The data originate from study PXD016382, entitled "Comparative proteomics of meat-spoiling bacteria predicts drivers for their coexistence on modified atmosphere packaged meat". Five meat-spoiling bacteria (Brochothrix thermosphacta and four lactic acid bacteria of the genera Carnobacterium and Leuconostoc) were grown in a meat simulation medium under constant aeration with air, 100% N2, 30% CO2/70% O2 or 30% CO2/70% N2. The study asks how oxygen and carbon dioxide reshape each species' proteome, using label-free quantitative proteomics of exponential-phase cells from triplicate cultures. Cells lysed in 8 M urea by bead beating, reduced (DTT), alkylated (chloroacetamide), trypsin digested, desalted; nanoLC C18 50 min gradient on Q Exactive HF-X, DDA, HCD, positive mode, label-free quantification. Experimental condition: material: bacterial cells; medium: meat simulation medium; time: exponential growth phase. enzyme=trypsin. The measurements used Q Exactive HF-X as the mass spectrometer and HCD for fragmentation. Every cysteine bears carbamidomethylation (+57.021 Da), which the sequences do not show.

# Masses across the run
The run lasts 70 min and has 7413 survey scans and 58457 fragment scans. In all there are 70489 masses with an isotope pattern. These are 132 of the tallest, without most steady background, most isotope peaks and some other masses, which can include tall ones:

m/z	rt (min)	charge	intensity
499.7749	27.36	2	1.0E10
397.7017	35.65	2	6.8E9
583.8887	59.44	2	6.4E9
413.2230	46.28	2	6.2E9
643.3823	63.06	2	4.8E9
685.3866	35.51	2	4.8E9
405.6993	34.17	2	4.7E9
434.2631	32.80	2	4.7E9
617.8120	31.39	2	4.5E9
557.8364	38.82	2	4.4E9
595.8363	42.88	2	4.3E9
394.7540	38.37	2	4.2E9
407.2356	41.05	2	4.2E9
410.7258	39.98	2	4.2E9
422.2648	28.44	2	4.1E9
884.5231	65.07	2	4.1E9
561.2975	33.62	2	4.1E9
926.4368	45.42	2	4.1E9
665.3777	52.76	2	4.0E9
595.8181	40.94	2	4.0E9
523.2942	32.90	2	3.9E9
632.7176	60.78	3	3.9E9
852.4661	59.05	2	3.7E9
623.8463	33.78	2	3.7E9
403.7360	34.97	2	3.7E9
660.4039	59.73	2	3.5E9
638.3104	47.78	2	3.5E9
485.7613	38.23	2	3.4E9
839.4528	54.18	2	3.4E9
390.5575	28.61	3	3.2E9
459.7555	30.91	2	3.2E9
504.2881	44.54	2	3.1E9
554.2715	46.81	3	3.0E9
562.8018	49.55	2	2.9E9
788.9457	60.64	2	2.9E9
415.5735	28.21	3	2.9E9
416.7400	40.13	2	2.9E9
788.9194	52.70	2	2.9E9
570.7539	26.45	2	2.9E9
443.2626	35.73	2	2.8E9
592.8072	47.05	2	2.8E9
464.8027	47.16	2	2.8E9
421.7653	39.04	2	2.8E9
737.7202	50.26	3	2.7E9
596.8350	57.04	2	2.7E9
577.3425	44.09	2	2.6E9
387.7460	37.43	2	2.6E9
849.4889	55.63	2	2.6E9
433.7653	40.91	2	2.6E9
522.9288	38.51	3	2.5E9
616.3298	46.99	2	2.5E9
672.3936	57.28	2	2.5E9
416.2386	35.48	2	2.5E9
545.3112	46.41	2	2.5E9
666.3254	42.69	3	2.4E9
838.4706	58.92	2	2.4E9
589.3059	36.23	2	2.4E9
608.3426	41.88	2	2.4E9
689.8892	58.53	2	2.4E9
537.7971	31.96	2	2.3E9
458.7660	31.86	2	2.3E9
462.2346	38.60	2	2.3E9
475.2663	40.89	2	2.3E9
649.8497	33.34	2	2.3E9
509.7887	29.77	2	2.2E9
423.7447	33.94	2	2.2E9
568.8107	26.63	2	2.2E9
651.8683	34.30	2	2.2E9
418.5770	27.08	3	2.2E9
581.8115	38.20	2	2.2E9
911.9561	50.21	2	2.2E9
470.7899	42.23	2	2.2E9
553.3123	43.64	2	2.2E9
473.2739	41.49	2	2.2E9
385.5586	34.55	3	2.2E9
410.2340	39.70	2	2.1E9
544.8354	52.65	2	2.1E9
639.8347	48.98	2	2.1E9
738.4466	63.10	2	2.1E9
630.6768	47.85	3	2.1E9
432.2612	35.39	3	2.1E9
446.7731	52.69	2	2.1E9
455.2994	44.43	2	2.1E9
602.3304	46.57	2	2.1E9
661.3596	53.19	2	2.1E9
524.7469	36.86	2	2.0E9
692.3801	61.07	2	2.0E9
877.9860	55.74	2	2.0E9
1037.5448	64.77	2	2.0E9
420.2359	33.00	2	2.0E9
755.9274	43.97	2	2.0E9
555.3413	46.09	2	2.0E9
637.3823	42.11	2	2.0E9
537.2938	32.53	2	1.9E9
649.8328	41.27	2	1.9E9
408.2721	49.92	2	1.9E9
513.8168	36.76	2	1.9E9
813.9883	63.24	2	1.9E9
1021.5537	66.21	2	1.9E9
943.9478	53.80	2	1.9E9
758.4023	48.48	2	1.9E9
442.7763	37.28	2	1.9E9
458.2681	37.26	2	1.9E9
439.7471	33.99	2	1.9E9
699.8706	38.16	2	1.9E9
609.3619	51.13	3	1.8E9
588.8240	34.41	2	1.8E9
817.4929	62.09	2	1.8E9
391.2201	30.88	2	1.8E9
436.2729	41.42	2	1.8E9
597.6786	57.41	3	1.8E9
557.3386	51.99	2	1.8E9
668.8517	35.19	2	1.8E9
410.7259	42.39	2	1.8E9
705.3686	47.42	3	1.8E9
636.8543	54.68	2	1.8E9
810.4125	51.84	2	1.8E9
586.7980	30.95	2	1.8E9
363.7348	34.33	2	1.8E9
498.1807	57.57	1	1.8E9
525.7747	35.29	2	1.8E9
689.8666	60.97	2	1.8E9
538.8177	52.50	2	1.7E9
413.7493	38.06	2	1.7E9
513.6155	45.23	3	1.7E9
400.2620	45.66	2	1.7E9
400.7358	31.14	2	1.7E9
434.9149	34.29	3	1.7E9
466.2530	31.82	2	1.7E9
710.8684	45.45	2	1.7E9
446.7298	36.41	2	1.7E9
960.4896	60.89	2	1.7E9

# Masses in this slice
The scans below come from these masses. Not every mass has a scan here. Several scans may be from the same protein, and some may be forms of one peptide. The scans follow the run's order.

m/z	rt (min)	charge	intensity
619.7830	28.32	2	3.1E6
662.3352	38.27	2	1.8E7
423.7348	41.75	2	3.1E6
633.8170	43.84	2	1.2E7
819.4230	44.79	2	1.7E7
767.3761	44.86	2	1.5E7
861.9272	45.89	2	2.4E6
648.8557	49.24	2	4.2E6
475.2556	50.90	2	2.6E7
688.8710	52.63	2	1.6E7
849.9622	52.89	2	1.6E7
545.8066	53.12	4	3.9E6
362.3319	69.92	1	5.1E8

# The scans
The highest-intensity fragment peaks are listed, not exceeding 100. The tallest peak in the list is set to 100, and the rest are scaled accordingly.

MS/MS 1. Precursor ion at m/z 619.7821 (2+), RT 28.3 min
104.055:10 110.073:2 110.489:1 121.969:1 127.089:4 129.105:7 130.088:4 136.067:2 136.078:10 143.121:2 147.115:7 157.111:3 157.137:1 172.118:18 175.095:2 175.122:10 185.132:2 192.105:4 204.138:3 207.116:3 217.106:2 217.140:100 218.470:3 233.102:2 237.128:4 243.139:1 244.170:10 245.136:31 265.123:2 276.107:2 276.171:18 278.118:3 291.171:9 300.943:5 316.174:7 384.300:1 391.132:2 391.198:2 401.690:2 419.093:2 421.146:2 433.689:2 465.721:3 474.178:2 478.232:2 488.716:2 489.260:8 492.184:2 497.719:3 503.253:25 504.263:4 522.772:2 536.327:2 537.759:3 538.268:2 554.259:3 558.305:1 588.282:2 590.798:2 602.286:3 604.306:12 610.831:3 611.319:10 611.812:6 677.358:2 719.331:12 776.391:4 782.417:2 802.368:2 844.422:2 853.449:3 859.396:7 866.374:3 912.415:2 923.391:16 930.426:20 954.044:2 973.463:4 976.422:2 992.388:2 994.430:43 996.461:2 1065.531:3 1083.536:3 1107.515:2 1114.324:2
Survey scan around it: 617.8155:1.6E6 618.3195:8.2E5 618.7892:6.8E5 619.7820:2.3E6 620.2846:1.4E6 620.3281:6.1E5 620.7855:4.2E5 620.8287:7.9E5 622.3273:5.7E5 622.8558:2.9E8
Annotated peaks:
ion	m/z
y1	147.12
y2	204.14
y3	291.17
y5	503.25
y6	604.31
y7	719.33
y8	866.37
y8(2+)	433.69
y9	923.39
y10	994.43
y10(2+)	497.72
y11	1107.52
y11(2+)	554.26
b2	245.14
b3	316.17
y1-H2O	129.11
y1-NH3	130.09
y8-CH4SO	802.37
y8-CH4SO(2+)	401.69
y9-CH4SO	859.40
y10-CH4SO	930.43
y10-H2O	976.42
y10-CH4SO(2+)	465.72
y10-H2O(2+)	488.72
a2	217.14
internal-IA-CO	157.14
internal-IA	185.13
internal-AGM[+15.9949]	276.11
internal-AGM[+15.9949]D	391.13
internal-GM[+15.9949]DT	421.15
M immonium	104.06
Likeliest peptide: MIAGM[+15.9949]DTPDSGK (very strong)
Source protein: ABC transporter ATP-binding protein (BTBSAS_140015, A0A1D2LAS6)

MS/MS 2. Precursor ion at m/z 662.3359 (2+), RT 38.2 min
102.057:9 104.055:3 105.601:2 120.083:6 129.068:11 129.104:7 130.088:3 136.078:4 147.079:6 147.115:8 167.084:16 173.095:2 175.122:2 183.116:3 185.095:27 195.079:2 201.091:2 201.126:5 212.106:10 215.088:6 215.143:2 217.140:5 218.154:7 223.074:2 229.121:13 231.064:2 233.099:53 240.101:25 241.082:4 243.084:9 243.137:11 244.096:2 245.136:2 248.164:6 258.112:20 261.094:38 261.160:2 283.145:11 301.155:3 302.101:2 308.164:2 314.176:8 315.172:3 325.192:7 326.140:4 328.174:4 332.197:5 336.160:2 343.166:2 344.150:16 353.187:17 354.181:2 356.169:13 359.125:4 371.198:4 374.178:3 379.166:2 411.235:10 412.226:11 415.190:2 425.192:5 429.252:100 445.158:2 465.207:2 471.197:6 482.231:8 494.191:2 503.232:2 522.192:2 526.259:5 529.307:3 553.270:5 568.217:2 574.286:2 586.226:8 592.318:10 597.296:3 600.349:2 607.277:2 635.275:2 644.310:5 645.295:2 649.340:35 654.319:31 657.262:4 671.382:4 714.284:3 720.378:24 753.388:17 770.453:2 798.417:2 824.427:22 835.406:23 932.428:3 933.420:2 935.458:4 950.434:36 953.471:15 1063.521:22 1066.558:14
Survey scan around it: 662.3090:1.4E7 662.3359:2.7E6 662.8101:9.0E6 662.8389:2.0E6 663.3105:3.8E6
Annotated peaks:
ion	m/z
y1	147.12
y2	248.16
y4	526.26
y5	597.30
y6	654.32
y7	753.39
y8	824.43
y9	953.47
y10	1066.56
b2	258.11
b3	371.20
b8	798.42
y1-H2O	129.10
y1-NH3	130.09
y9-H2O	935.46
b2-H2O	240.10
b2-NH3	241.08
b3-H2O	353.19
b4-H2O	482.23
b5-H2O	553.27
a1	102.06
internal-GAD	244.10
internal-LEA	314.18
internal-VGAD	343.17
Y immonium	136.08
Likeliest peptide: EQLEAVGADYTK (very strong)
Source protein: ABC transporter ATP-binding protein (BTBSAS_140015, A0A1D2LAS6)
Likely co-fragmented peptide: EMLDDAGYPNAK (2+, m/z 662.31): y2 218.15, b2 261.09, y3 332.20, b3 374.18, y4 429.25, y5 592.32, y6 649.34, y7 720.38, y8 835.41, y9 950.43, y10 1063.52

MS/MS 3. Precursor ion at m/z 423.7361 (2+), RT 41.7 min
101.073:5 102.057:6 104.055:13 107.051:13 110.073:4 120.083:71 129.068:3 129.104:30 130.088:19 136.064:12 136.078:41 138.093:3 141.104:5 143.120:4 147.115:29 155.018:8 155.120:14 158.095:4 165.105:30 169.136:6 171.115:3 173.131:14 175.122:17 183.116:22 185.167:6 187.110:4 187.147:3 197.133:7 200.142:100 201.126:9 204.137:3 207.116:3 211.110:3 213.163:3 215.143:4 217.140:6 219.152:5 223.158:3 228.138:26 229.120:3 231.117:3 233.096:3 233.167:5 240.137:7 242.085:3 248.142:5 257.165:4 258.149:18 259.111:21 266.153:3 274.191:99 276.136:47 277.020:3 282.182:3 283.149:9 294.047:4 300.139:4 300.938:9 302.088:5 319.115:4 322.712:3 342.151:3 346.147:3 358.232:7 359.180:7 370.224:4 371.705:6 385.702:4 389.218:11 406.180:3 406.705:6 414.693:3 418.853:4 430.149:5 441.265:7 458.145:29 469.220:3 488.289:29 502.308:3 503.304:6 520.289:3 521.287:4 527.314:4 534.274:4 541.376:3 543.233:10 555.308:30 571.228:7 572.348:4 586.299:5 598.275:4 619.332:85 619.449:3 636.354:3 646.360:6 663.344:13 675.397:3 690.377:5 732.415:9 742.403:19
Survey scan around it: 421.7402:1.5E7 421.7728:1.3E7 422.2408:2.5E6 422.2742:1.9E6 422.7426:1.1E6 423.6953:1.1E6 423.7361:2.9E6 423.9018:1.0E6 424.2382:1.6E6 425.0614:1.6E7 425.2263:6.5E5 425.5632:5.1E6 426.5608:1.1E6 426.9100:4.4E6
Annotated peaks:
ion	m/z
y1	175.12
y2	274.19
y3	389.22
y4	488.29
y5	619.33
y6	732.42
b2	228.14
b3	359.18
y1-NH3	158.10
y2-NH3	257.17
b2-NH3	211.11
b3-NH3	342.15
a2	200.14
internal-MVD	346.15
M immonium	104.06
Likeliest peptide: NLMVDVR (very strong)
Source protein: N-acetylmuramic acid 6-phosphate etherase (murQ, A0A1D2KD16)

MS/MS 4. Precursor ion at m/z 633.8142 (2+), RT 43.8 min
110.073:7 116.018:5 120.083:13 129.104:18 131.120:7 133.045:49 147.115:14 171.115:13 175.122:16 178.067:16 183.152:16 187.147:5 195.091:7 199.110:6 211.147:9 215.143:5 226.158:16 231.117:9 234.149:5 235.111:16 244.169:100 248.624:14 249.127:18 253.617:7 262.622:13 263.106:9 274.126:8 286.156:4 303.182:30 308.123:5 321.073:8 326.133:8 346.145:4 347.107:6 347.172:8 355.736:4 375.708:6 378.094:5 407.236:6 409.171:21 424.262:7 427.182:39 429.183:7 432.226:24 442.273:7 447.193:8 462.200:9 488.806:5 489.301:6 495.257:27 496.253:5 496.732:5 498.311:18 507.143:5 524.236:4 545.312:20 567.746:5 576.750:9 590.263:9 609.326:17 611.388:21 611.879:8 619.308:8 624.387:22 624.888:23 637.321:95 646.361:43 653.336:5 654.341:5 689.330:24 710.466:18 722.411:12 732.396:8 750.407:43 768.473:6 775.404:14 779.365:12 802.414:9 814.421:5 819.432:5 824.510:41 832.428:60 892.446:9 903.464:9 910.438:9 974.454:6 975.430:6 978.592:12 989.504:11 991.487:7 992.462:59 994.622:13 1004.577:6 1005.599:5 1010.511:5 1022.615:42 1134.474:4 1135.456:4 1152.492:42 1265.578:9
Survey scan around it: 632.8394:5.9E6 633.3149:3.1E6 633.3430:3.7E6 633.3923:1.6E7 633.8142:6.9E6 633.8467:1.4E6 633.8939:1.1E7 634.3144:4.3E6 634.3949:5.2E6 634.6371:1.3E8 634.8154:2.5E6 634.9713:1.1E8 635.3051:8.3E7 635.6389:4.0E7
Annotated peaks:
ion	m/z
y1	175.12
y3	347.17
y4	462.20
y5	590.26
y6	689.33
y7	802.41
y8	903.46
b2	263.11
b3-H2O	346.15
b4-H2O	447.19
a2	235.11
F immonium	120.08
Likeliest peptide: DFTTIVQN[+0.9840]GDR (strong)
Source protein: ABC transporter ATP-binding protein (BTBSAS_140015, A0A1D2LAS6)

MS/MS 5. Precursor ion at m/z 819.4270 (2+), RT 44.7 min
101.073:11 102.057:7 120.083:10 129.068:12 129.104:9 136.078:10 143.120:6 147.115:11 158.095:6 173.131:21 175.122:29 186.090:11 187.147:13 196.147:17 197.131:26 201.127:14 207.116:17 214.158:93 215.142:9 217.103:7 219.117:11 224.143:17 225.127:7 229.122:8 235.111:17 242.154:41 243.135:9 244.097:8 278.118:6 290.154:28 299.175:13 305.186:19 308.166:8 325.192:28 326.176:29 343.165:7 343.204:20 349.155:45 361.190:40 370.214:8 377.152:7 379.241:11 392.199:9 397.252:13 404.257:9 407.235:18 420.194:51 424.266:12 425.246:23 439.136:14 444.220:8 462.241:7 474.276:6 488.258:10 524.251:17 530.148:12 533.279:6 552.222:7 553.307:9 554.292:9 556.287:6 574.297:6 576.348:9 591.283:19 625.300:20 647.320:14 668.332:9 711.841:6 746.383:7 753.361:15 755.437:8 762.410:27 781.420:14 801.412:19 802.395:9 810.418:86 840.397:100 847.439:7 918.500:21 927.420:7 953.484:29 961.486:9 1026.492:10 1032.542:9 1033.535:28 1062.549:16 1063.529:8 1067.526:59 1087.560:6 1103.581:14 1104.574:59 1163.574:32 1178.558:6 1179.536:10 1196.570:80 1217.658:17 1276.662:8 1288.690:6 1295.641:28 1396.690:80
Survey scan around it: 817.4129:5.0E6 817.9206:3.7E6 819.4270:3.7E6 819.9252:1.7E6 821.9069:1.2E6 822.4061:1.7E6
Annotated peaks:
ion	m/z
y1	175.12
y3	361.19
y4	524.25
y5	625.30
y6	753.36
y7	840.40
y8	953.48
y9	1067.53
y10	1196.57
y11	1295.64
y12	1396.69
b2	242.15
b3	343.20
y1-NH3	158.10
y10-H2O	1178.56
y10-NH3	1179.54
y13-H2O(2+)	746.38
b2-H2O	224.14
b2-NH3	225.13
b3-H2O	325.19
b3-NH3	326.18
b4-H2O	424.27
b4-NH3	425.25
b5-H2O	553.31
b5-NH3	554.29
b6-NH3	668.33
b7-NH3	781.42
a1	101.07
a2	214.16
parent-H2O(2+)	810.42
internal-TV-CO	173.13
internal-IT-CO	187.15
internal-IT-H2O	197.13
internal-TV	201.13
internal-IT	215.14
internal-VE	229.12
internal-EN	244.10
internal-VEN	343.17
E immonium	102.06
Y immonium	136.08
Likeliest peptide: QITVENISQTYGER (very strong)
Source protein: ABC transporter ATP-binding protein (BTBSAS_140015, A0A1D2LAS6)

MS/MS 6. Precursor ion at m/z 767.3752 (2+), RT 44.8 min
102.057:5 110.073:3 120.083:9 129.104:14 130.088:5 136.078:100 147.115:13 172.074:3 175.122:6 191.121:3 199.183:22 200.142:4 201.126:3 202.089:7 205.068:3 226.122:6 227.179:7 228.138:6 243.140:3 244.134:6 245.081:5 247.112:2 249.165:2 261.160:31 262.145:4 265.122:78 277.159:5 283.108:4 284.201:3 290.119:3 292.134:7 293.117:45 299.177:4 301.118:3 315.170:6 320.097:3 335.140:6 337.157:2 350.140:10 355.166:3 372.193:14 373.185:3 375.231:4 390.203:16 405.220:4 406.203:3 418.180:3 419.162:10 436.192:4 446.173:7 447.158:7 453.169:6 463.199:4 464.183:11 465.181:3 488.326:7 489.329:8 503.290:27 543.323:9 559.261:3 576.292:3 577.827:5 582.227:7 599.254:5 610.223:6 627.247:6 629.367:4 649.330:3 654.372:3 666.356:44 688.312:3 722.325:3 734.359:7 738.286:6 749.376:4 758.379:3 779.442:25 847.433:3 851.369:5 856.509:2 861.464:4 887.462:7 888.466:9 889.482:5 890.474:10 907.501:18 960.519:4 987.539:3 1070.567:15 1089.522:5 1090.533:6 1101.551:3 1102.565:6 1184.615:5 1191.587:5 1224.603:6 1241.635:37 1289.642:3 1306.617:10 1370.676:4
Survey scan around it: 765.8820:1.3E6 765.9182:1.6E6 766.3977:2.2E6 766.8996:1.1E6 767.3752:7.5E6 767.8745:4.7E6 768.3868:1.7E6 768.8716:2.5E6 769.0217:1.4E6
Annotated peaks:
ion	m/z
y1	147.12
y2	261.16
y3	390.20
y4	503.29
y5	666.36
y6	779.44
y7	907.50
y8	1070.57
y9	1184.62
y10	1241.64
y11	1370.68
b2	293.12
b3	350.14
b4	464.18
b5	627.25
y1-H2O	129.10
y1-NH3	130.09
y2-NH3	244.13
y3-H2O	372.19
y5-NH3	649.33
y7-NH3	890.47
y10-NH3	1224.60
b4-H2O	446.17
b4-NH3	447.16
b5-NH3	610.22
b6-NH3	738.29
b7-NH3	851.37
a2	265.12
a4	436.19
a5	599.25
internal-GN	172.07
internal-IY-CO	249.17
internal-IY	277.16
internal-EGN-H2O	283.11
internal-YQ	292.13
internal-EGN	301.12
internal-GNY	335.14
internal-YQI	405.22
internal-YLE	406.20
internal-GNYQ	463.20
E immonium	102.06
Y immonium	136.08
Likeliest peptide: YEGNYQIYLENK (very strong)
Source protein: ABC transporter ATP-binding protein (BTBSAS_140015, A0A1D2LAS6)
Likely co-fragmented peptide: IIGM[+15.9949]DVTDQPALDK (2+, m/z 766.40): b2 227.18, y2 262.15, b3 284.20, y3 375.23, y5 543.32, y8 887.46, y10 1101.55

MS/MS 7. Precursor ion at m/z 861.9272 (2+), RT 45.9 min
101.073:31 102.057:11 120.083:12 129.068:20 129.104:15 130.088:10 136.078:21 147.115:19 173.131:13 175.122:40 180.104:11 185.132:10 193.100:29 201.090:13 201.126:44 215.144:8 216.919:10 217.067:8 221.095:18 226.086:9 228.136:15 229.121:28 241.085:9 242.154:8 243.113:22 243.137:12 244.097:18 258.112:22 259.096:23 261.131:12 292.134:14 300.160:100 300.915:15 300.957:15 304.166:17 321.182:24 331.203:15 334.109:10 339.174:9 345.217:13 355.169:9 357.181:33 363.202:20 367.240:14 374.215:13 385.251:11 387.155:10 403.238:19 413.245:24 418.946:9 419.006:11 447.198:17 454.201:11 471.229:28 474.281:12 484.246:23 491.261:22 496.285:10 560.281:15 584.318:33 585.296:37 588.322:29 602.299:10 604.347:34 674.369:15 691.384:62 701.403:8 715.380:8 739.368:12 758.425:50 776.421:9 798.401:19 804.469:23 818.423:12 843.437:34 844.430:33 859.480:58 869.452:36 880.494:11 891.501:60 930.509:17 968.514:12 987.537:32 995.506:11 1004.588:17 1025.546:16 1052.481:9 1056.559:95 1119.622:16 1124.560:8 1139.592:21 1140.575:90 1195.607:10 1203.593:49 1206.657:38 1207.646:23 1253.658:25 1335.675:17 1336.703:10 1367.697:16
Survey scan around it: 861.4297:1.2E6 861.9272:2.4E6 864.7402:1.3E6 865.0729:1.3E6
Annotated peaks:
ion	m/z
y1	175.12
y3	363.20
y4	491.26
y5	604.35
y6	691.38
y7	804.47
y8	891.50
y9	1004.59
y10	1119.62
y11	1206.66
y12	1335.68
b2	129.07
b3	258.11
b4	387.16
a2	101.07
E immonium	102.06
Likeliest peptide: GAEEESDLSISLQTSR picked at isotope +1 (very strong)
Source protein: ABC transporter ATP-binding protein (BTBSAS_140015, A0A1D2LAS6)

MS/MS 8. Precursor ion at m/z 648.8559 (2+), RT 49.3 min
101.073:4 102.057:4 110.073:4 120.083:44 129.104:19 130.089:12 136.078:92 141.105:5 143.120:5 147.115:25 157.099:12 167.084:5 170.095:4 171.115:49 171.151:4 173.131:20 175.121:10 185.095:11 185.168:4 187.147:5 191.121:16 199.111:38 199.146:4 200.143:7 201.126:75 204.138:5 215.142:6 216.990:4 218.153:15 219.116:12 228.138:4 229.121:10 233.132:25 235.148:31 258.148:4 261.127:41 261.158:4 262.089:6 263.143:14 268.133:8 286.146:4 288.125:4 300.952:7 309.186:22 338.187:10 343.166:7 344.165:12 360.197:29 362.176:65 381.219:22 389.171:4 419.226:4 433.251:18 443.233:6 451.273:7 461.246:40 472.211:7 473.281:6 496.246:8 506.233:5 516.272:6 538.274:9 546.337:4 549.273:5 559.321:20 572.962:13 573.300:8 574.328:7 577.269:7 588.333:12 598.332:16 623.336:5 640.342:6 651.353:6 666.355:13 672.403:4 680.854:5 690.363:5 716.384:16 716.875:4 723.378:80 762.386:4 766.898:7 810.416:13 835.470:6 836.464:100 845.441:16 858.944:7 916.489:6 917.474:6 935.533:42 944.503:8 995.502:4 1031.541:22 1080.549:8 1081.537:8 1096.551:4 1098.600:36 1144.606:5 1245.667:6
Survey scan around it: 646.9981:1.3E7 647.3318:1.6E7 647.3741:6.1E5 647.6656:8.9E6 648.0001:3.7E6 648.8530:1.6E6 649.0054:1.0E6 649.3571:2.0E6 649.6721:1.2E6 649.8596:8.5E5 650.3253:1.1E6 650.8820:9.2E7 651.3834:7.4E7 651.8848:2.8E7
Annotated peaks:
ion	m/z
y1	147.12
y2	218.15
y3	381.22
y4	496.25
y6	666.36
y7	723.38
y8	836.46
y9	935.53
y10	1098.60
y11(2+)	598.33
b2	199.11
b3	362.18
b4	461.25
b5	574.33
b9	916.49
y1-H2O	129.10
y1-NH3	130.09
y2-H2O	200.14
y2-NH3	201.13
b3-H2O	344.17
b4-H2O	443.23
a2	171.12
a4	433.25
a5	546.34
parent-NH3(2+)	640.34
internal-IGG	228.14
internal-LD	229.12
internal-PY-CO	233.13
internal-YV-CO	235.15
internal-PY	261.13
internal-YV	263.14
internal-GLD	286.15
internal-GGLD	343.17
internal-PYV	360.20
internal-PYVI	473.28
Y immonium	136.08
Likeliest peptide: TPYVIGGLDYAK (very strong)
Source protein: N-acetylmuramic acid 6-phosphate etherase (murQ, A0A1D2KD16)

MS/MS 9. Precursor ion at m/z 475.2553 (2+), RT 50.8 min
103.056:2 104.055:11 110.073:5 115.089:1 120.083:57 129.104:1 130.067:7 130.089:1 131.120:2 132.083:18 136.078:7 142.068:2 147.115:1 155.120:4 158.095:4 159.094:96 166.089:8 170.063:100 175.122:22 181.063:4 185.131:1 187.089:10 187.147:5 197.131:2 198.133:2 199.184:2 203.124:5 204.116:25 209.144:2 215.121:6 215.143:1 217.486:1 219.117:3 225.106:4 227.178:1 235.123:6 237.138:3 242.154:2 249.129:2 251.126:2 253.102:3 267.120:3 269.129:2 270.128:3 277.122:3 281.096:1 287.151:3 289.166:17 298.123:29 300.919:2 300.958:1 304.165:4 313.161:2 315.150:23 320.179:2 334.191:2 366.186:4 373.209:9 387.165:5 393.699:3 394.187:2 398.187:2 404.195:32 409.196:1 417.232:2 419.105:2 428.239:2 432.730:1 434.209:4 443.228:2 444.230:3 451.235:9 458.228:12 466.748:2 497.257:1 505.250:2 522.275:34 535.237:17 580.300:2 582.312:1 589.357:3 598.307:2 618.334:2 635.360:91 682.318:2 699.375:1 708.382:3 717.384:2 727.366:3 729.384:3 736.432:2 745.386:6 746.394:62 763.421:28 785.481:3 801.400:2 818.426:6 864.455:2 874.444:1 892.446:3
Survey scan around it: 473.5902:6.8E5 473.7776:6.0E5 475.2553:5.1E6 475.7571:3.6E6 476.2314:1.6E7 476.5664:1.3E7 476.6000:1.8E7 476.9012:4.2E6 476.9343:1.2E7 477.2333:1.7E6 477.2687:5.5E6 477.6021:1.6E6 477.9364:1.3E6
Annotated peaks:
ion	m/z
y1	175.12
y2	304.17
y3	451.24
y4	522.28
y5	635.36
y6	763.42
b2	315.15
b3	428.24
y1-NH3	158.10
y3-NH3	434.21
y4-NH3	505.25
y5-NH3	618.33
y6-NH3	746.39
y6-H2O(2+)	373.21
b2-NH3	298.12
a2	287.15
internal-LA	185.13
internal-AF	219.12
internal-QL	242.15
internal-FE-CO	249.13
internal-FE	277.12
F immonium	120.08
W immonium	159.09
Likeliest peptide: WQLAFER (very strong)
Source protein: ABC transporter ATP-binding protein (BTBSAS_140015, A0A1D2LAS6)

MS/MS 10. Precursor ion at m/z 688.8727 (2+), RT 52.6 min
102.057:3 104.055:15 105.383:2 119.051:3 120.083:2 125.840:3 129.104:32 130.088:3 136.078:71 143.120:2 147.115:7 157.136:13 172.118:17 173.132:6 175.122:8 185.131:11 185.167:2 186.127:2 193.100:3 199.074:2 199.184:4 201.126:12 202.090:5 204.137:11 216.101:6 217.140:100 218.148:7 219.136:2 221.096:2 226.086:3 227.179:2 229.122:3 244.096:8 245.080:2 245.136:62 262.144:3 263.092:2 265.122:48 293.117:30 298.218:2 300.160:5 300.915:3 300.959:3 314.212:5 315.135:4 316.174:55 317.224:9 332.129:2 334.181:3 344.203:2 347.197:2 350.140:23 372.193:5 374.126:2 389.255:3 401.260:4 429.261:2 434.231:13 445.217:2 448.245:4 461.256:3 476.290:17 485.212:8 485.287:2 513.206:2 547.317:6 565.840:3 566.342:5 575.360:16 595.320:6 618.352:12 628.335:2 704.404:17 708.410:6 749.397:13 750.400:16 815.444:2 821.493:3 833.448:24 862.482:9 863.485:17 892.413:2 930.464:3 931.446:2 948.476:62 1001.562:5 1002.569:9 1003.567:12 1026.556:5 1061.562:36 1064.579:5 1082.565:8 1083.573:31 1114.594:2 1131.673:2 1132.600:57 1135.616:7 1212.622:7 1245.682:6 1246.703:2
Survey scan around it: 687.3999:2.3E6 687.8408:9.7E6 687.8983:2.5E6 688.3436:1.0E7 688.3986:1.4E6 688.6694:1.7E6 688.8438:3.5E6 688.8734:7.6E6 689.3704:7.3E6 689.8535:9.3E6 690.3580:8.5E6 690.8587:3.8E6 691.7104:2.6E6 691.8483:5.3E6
Annotated peaks:
ion	m/z
y1	175.12
y3	389.26
y4	476.29
y5	575.36
y6	704.40
y7	833.45
y8	948.48
y9	1061.56
y10	1132.60
y11	1245.68
b2	245.14
b3	316.17
b4	429.26
y7-H2O	815.44
y8-H2O	930.46
y8-NH3	931.45
y10-H2O	1114.59
a2	217.14
internal-LA-CO	157.14
internal-LA	185.13
internal-LD-CO	201.13
internal-LD	229.12
internal-DE	245.08
internal-LAL	298.22
internal-ALD	300.16
internal-DEE	374.13
E immonium	102.06
M immonium	104.06
Likeliest peptide: MLALDEEVSTLR (strong)
Source protein: ABC transporter ATP-binding protein (BTBSAS_140015, A0A1D2LAS6)
Likely co-fragmented peptide: YEGYLMALSEAK (2+, m/z 687.84): y1 147.12, b2 293.12, y3 347.20, b3 350.14, y4 434.23, b4 513.21, y5 547.32, y6 618.35, y7 749.40, y8 862.48, y10 1082.57

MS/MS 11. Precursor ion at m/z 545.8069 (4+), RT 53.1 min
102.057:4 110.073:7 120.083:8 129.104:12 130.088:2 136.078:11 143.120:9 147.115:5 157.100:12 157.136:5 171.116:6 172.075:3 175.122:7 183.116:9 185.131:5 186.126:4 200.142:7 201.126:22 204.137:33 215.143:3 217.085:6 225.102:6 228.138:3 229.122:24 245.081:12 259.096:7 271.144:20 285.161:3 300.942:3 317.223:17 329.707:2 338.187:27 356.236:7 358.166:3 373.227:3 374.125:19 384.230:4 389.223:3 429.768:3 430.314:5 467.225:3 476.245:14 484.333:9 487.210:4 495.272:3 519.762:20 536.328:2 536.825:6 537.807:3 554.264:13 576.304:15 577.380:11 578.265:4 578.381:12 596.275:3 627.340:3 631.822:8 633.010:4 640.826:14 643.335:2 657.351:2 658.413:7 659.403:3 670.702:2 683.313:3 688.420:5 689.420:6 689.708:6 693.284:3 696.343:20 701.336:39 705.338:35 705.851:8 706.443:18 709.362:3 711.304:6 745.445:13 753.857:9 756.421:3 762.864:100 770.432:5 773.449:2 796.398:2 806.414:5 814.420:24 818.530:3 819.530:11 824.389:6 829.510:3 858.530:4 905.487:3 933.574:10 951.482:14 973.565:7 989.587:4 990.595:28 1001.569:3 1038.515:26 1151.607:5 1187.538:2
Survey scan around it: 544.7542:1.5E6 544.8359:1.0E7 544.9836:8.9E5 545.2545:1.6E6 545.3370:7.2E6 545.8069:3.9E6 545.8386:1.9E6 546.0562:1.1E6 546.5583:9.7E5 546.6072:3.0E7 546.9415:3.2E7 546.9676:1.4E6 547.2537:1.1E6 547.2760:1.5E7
Annotated peaks:
ion	m/z
y1	175.12
y6	658.41
y6(2+)	329.71
y7	745.45
y7(2+)	373.23
y8	858.53
y8(2+)	429.77
y10(2+)	537.81
y14(2+)	770.43
y17(3+)	633.01
y18(3+)	670.70
y19(3+)	689.71
b2	171.12
y3-NH3(2+)	200.14
a2	143.12
E immonium	102.06
H immonium	110.07
Likeliest peptide: LGIEDIHQSISELSGGQLKR (strong)
Source protein: ABC transporter ATP-binding protein (BTBSAS_140015, A0A1D2LAS6)
Likely co-fragmented peptide: IDEEISHIFSEYR (3+, m/z 546.61): b2 229.12, y2 338.19, b3 358.17, b4 487.21, y4 554.26, y5 701.34, y6 814.42, b7 824.39, y7 951.48, y8 1038.52, y9 1151.61

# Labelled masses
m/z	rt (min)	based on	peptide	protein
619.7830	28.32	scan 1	MIAGM[+15.9949]DTPDSGK	ABC transporter ATP-binding protein (A0A1D2LAS6)
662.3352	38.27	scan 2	EQLEAVGADYTK	ABC transporter ATP-binding protein (A0A1D2LAS6)
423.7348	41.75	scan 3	NLMVDVR	murQ
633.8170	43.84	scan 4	DFTTIVQN[+0.9840]GDR	ABC transporter ATP-binding protein (A0A1D2LAS6)
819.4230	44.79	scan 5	QITVENISQTYGER	ABC transporter ATP-binding protein (A0A1D2LAS6)
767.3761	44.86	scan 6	YEGNYQIYLENK	ABC transporter ATP-binding protein (A0A1D2LAS6)
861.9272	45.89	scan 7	GAEEESDLSISLQTSR picked at isotope +1	ABC transporter ATP-binding protein (A0A1D2LAS6)
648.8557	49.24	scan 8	TPYVIGGLDYAK	murQ
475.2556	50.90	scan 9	WQLAFER	ABC transporter ATP-binding protein (A0A1D2LAS6)
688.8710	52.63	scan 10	MLALDEEVSTLR	ABC transporter ATP-binding protein (A0A1D2LAS6)
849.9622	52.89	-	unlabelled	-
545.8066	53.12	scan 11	LGIEDIHQSISELSGGQLKR	ABC transporter ATP-binding protein (A0A1D2LAS6)
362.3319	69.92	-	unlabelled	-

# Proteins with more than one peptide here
- Scans 1, 2, 4, 5, 6, 7, 9, 10 and 11: 9 peptides of ABC transporter ATP-binding protein (BTBSAS_140015, A0A1D2LAS6). These scans cover residues 3-16, 48-59, 117-123, 147-166, 236-247, 299-314, 337-347 and 578-601 of its 632 residues.
- Scans 3 and 8: 2 peptides of N-acetylmuramic acid 6-phosphate etherase (murQ, A0A1D2KD16). These scans cover residues 143-154 and 221-227 of its 297 residues.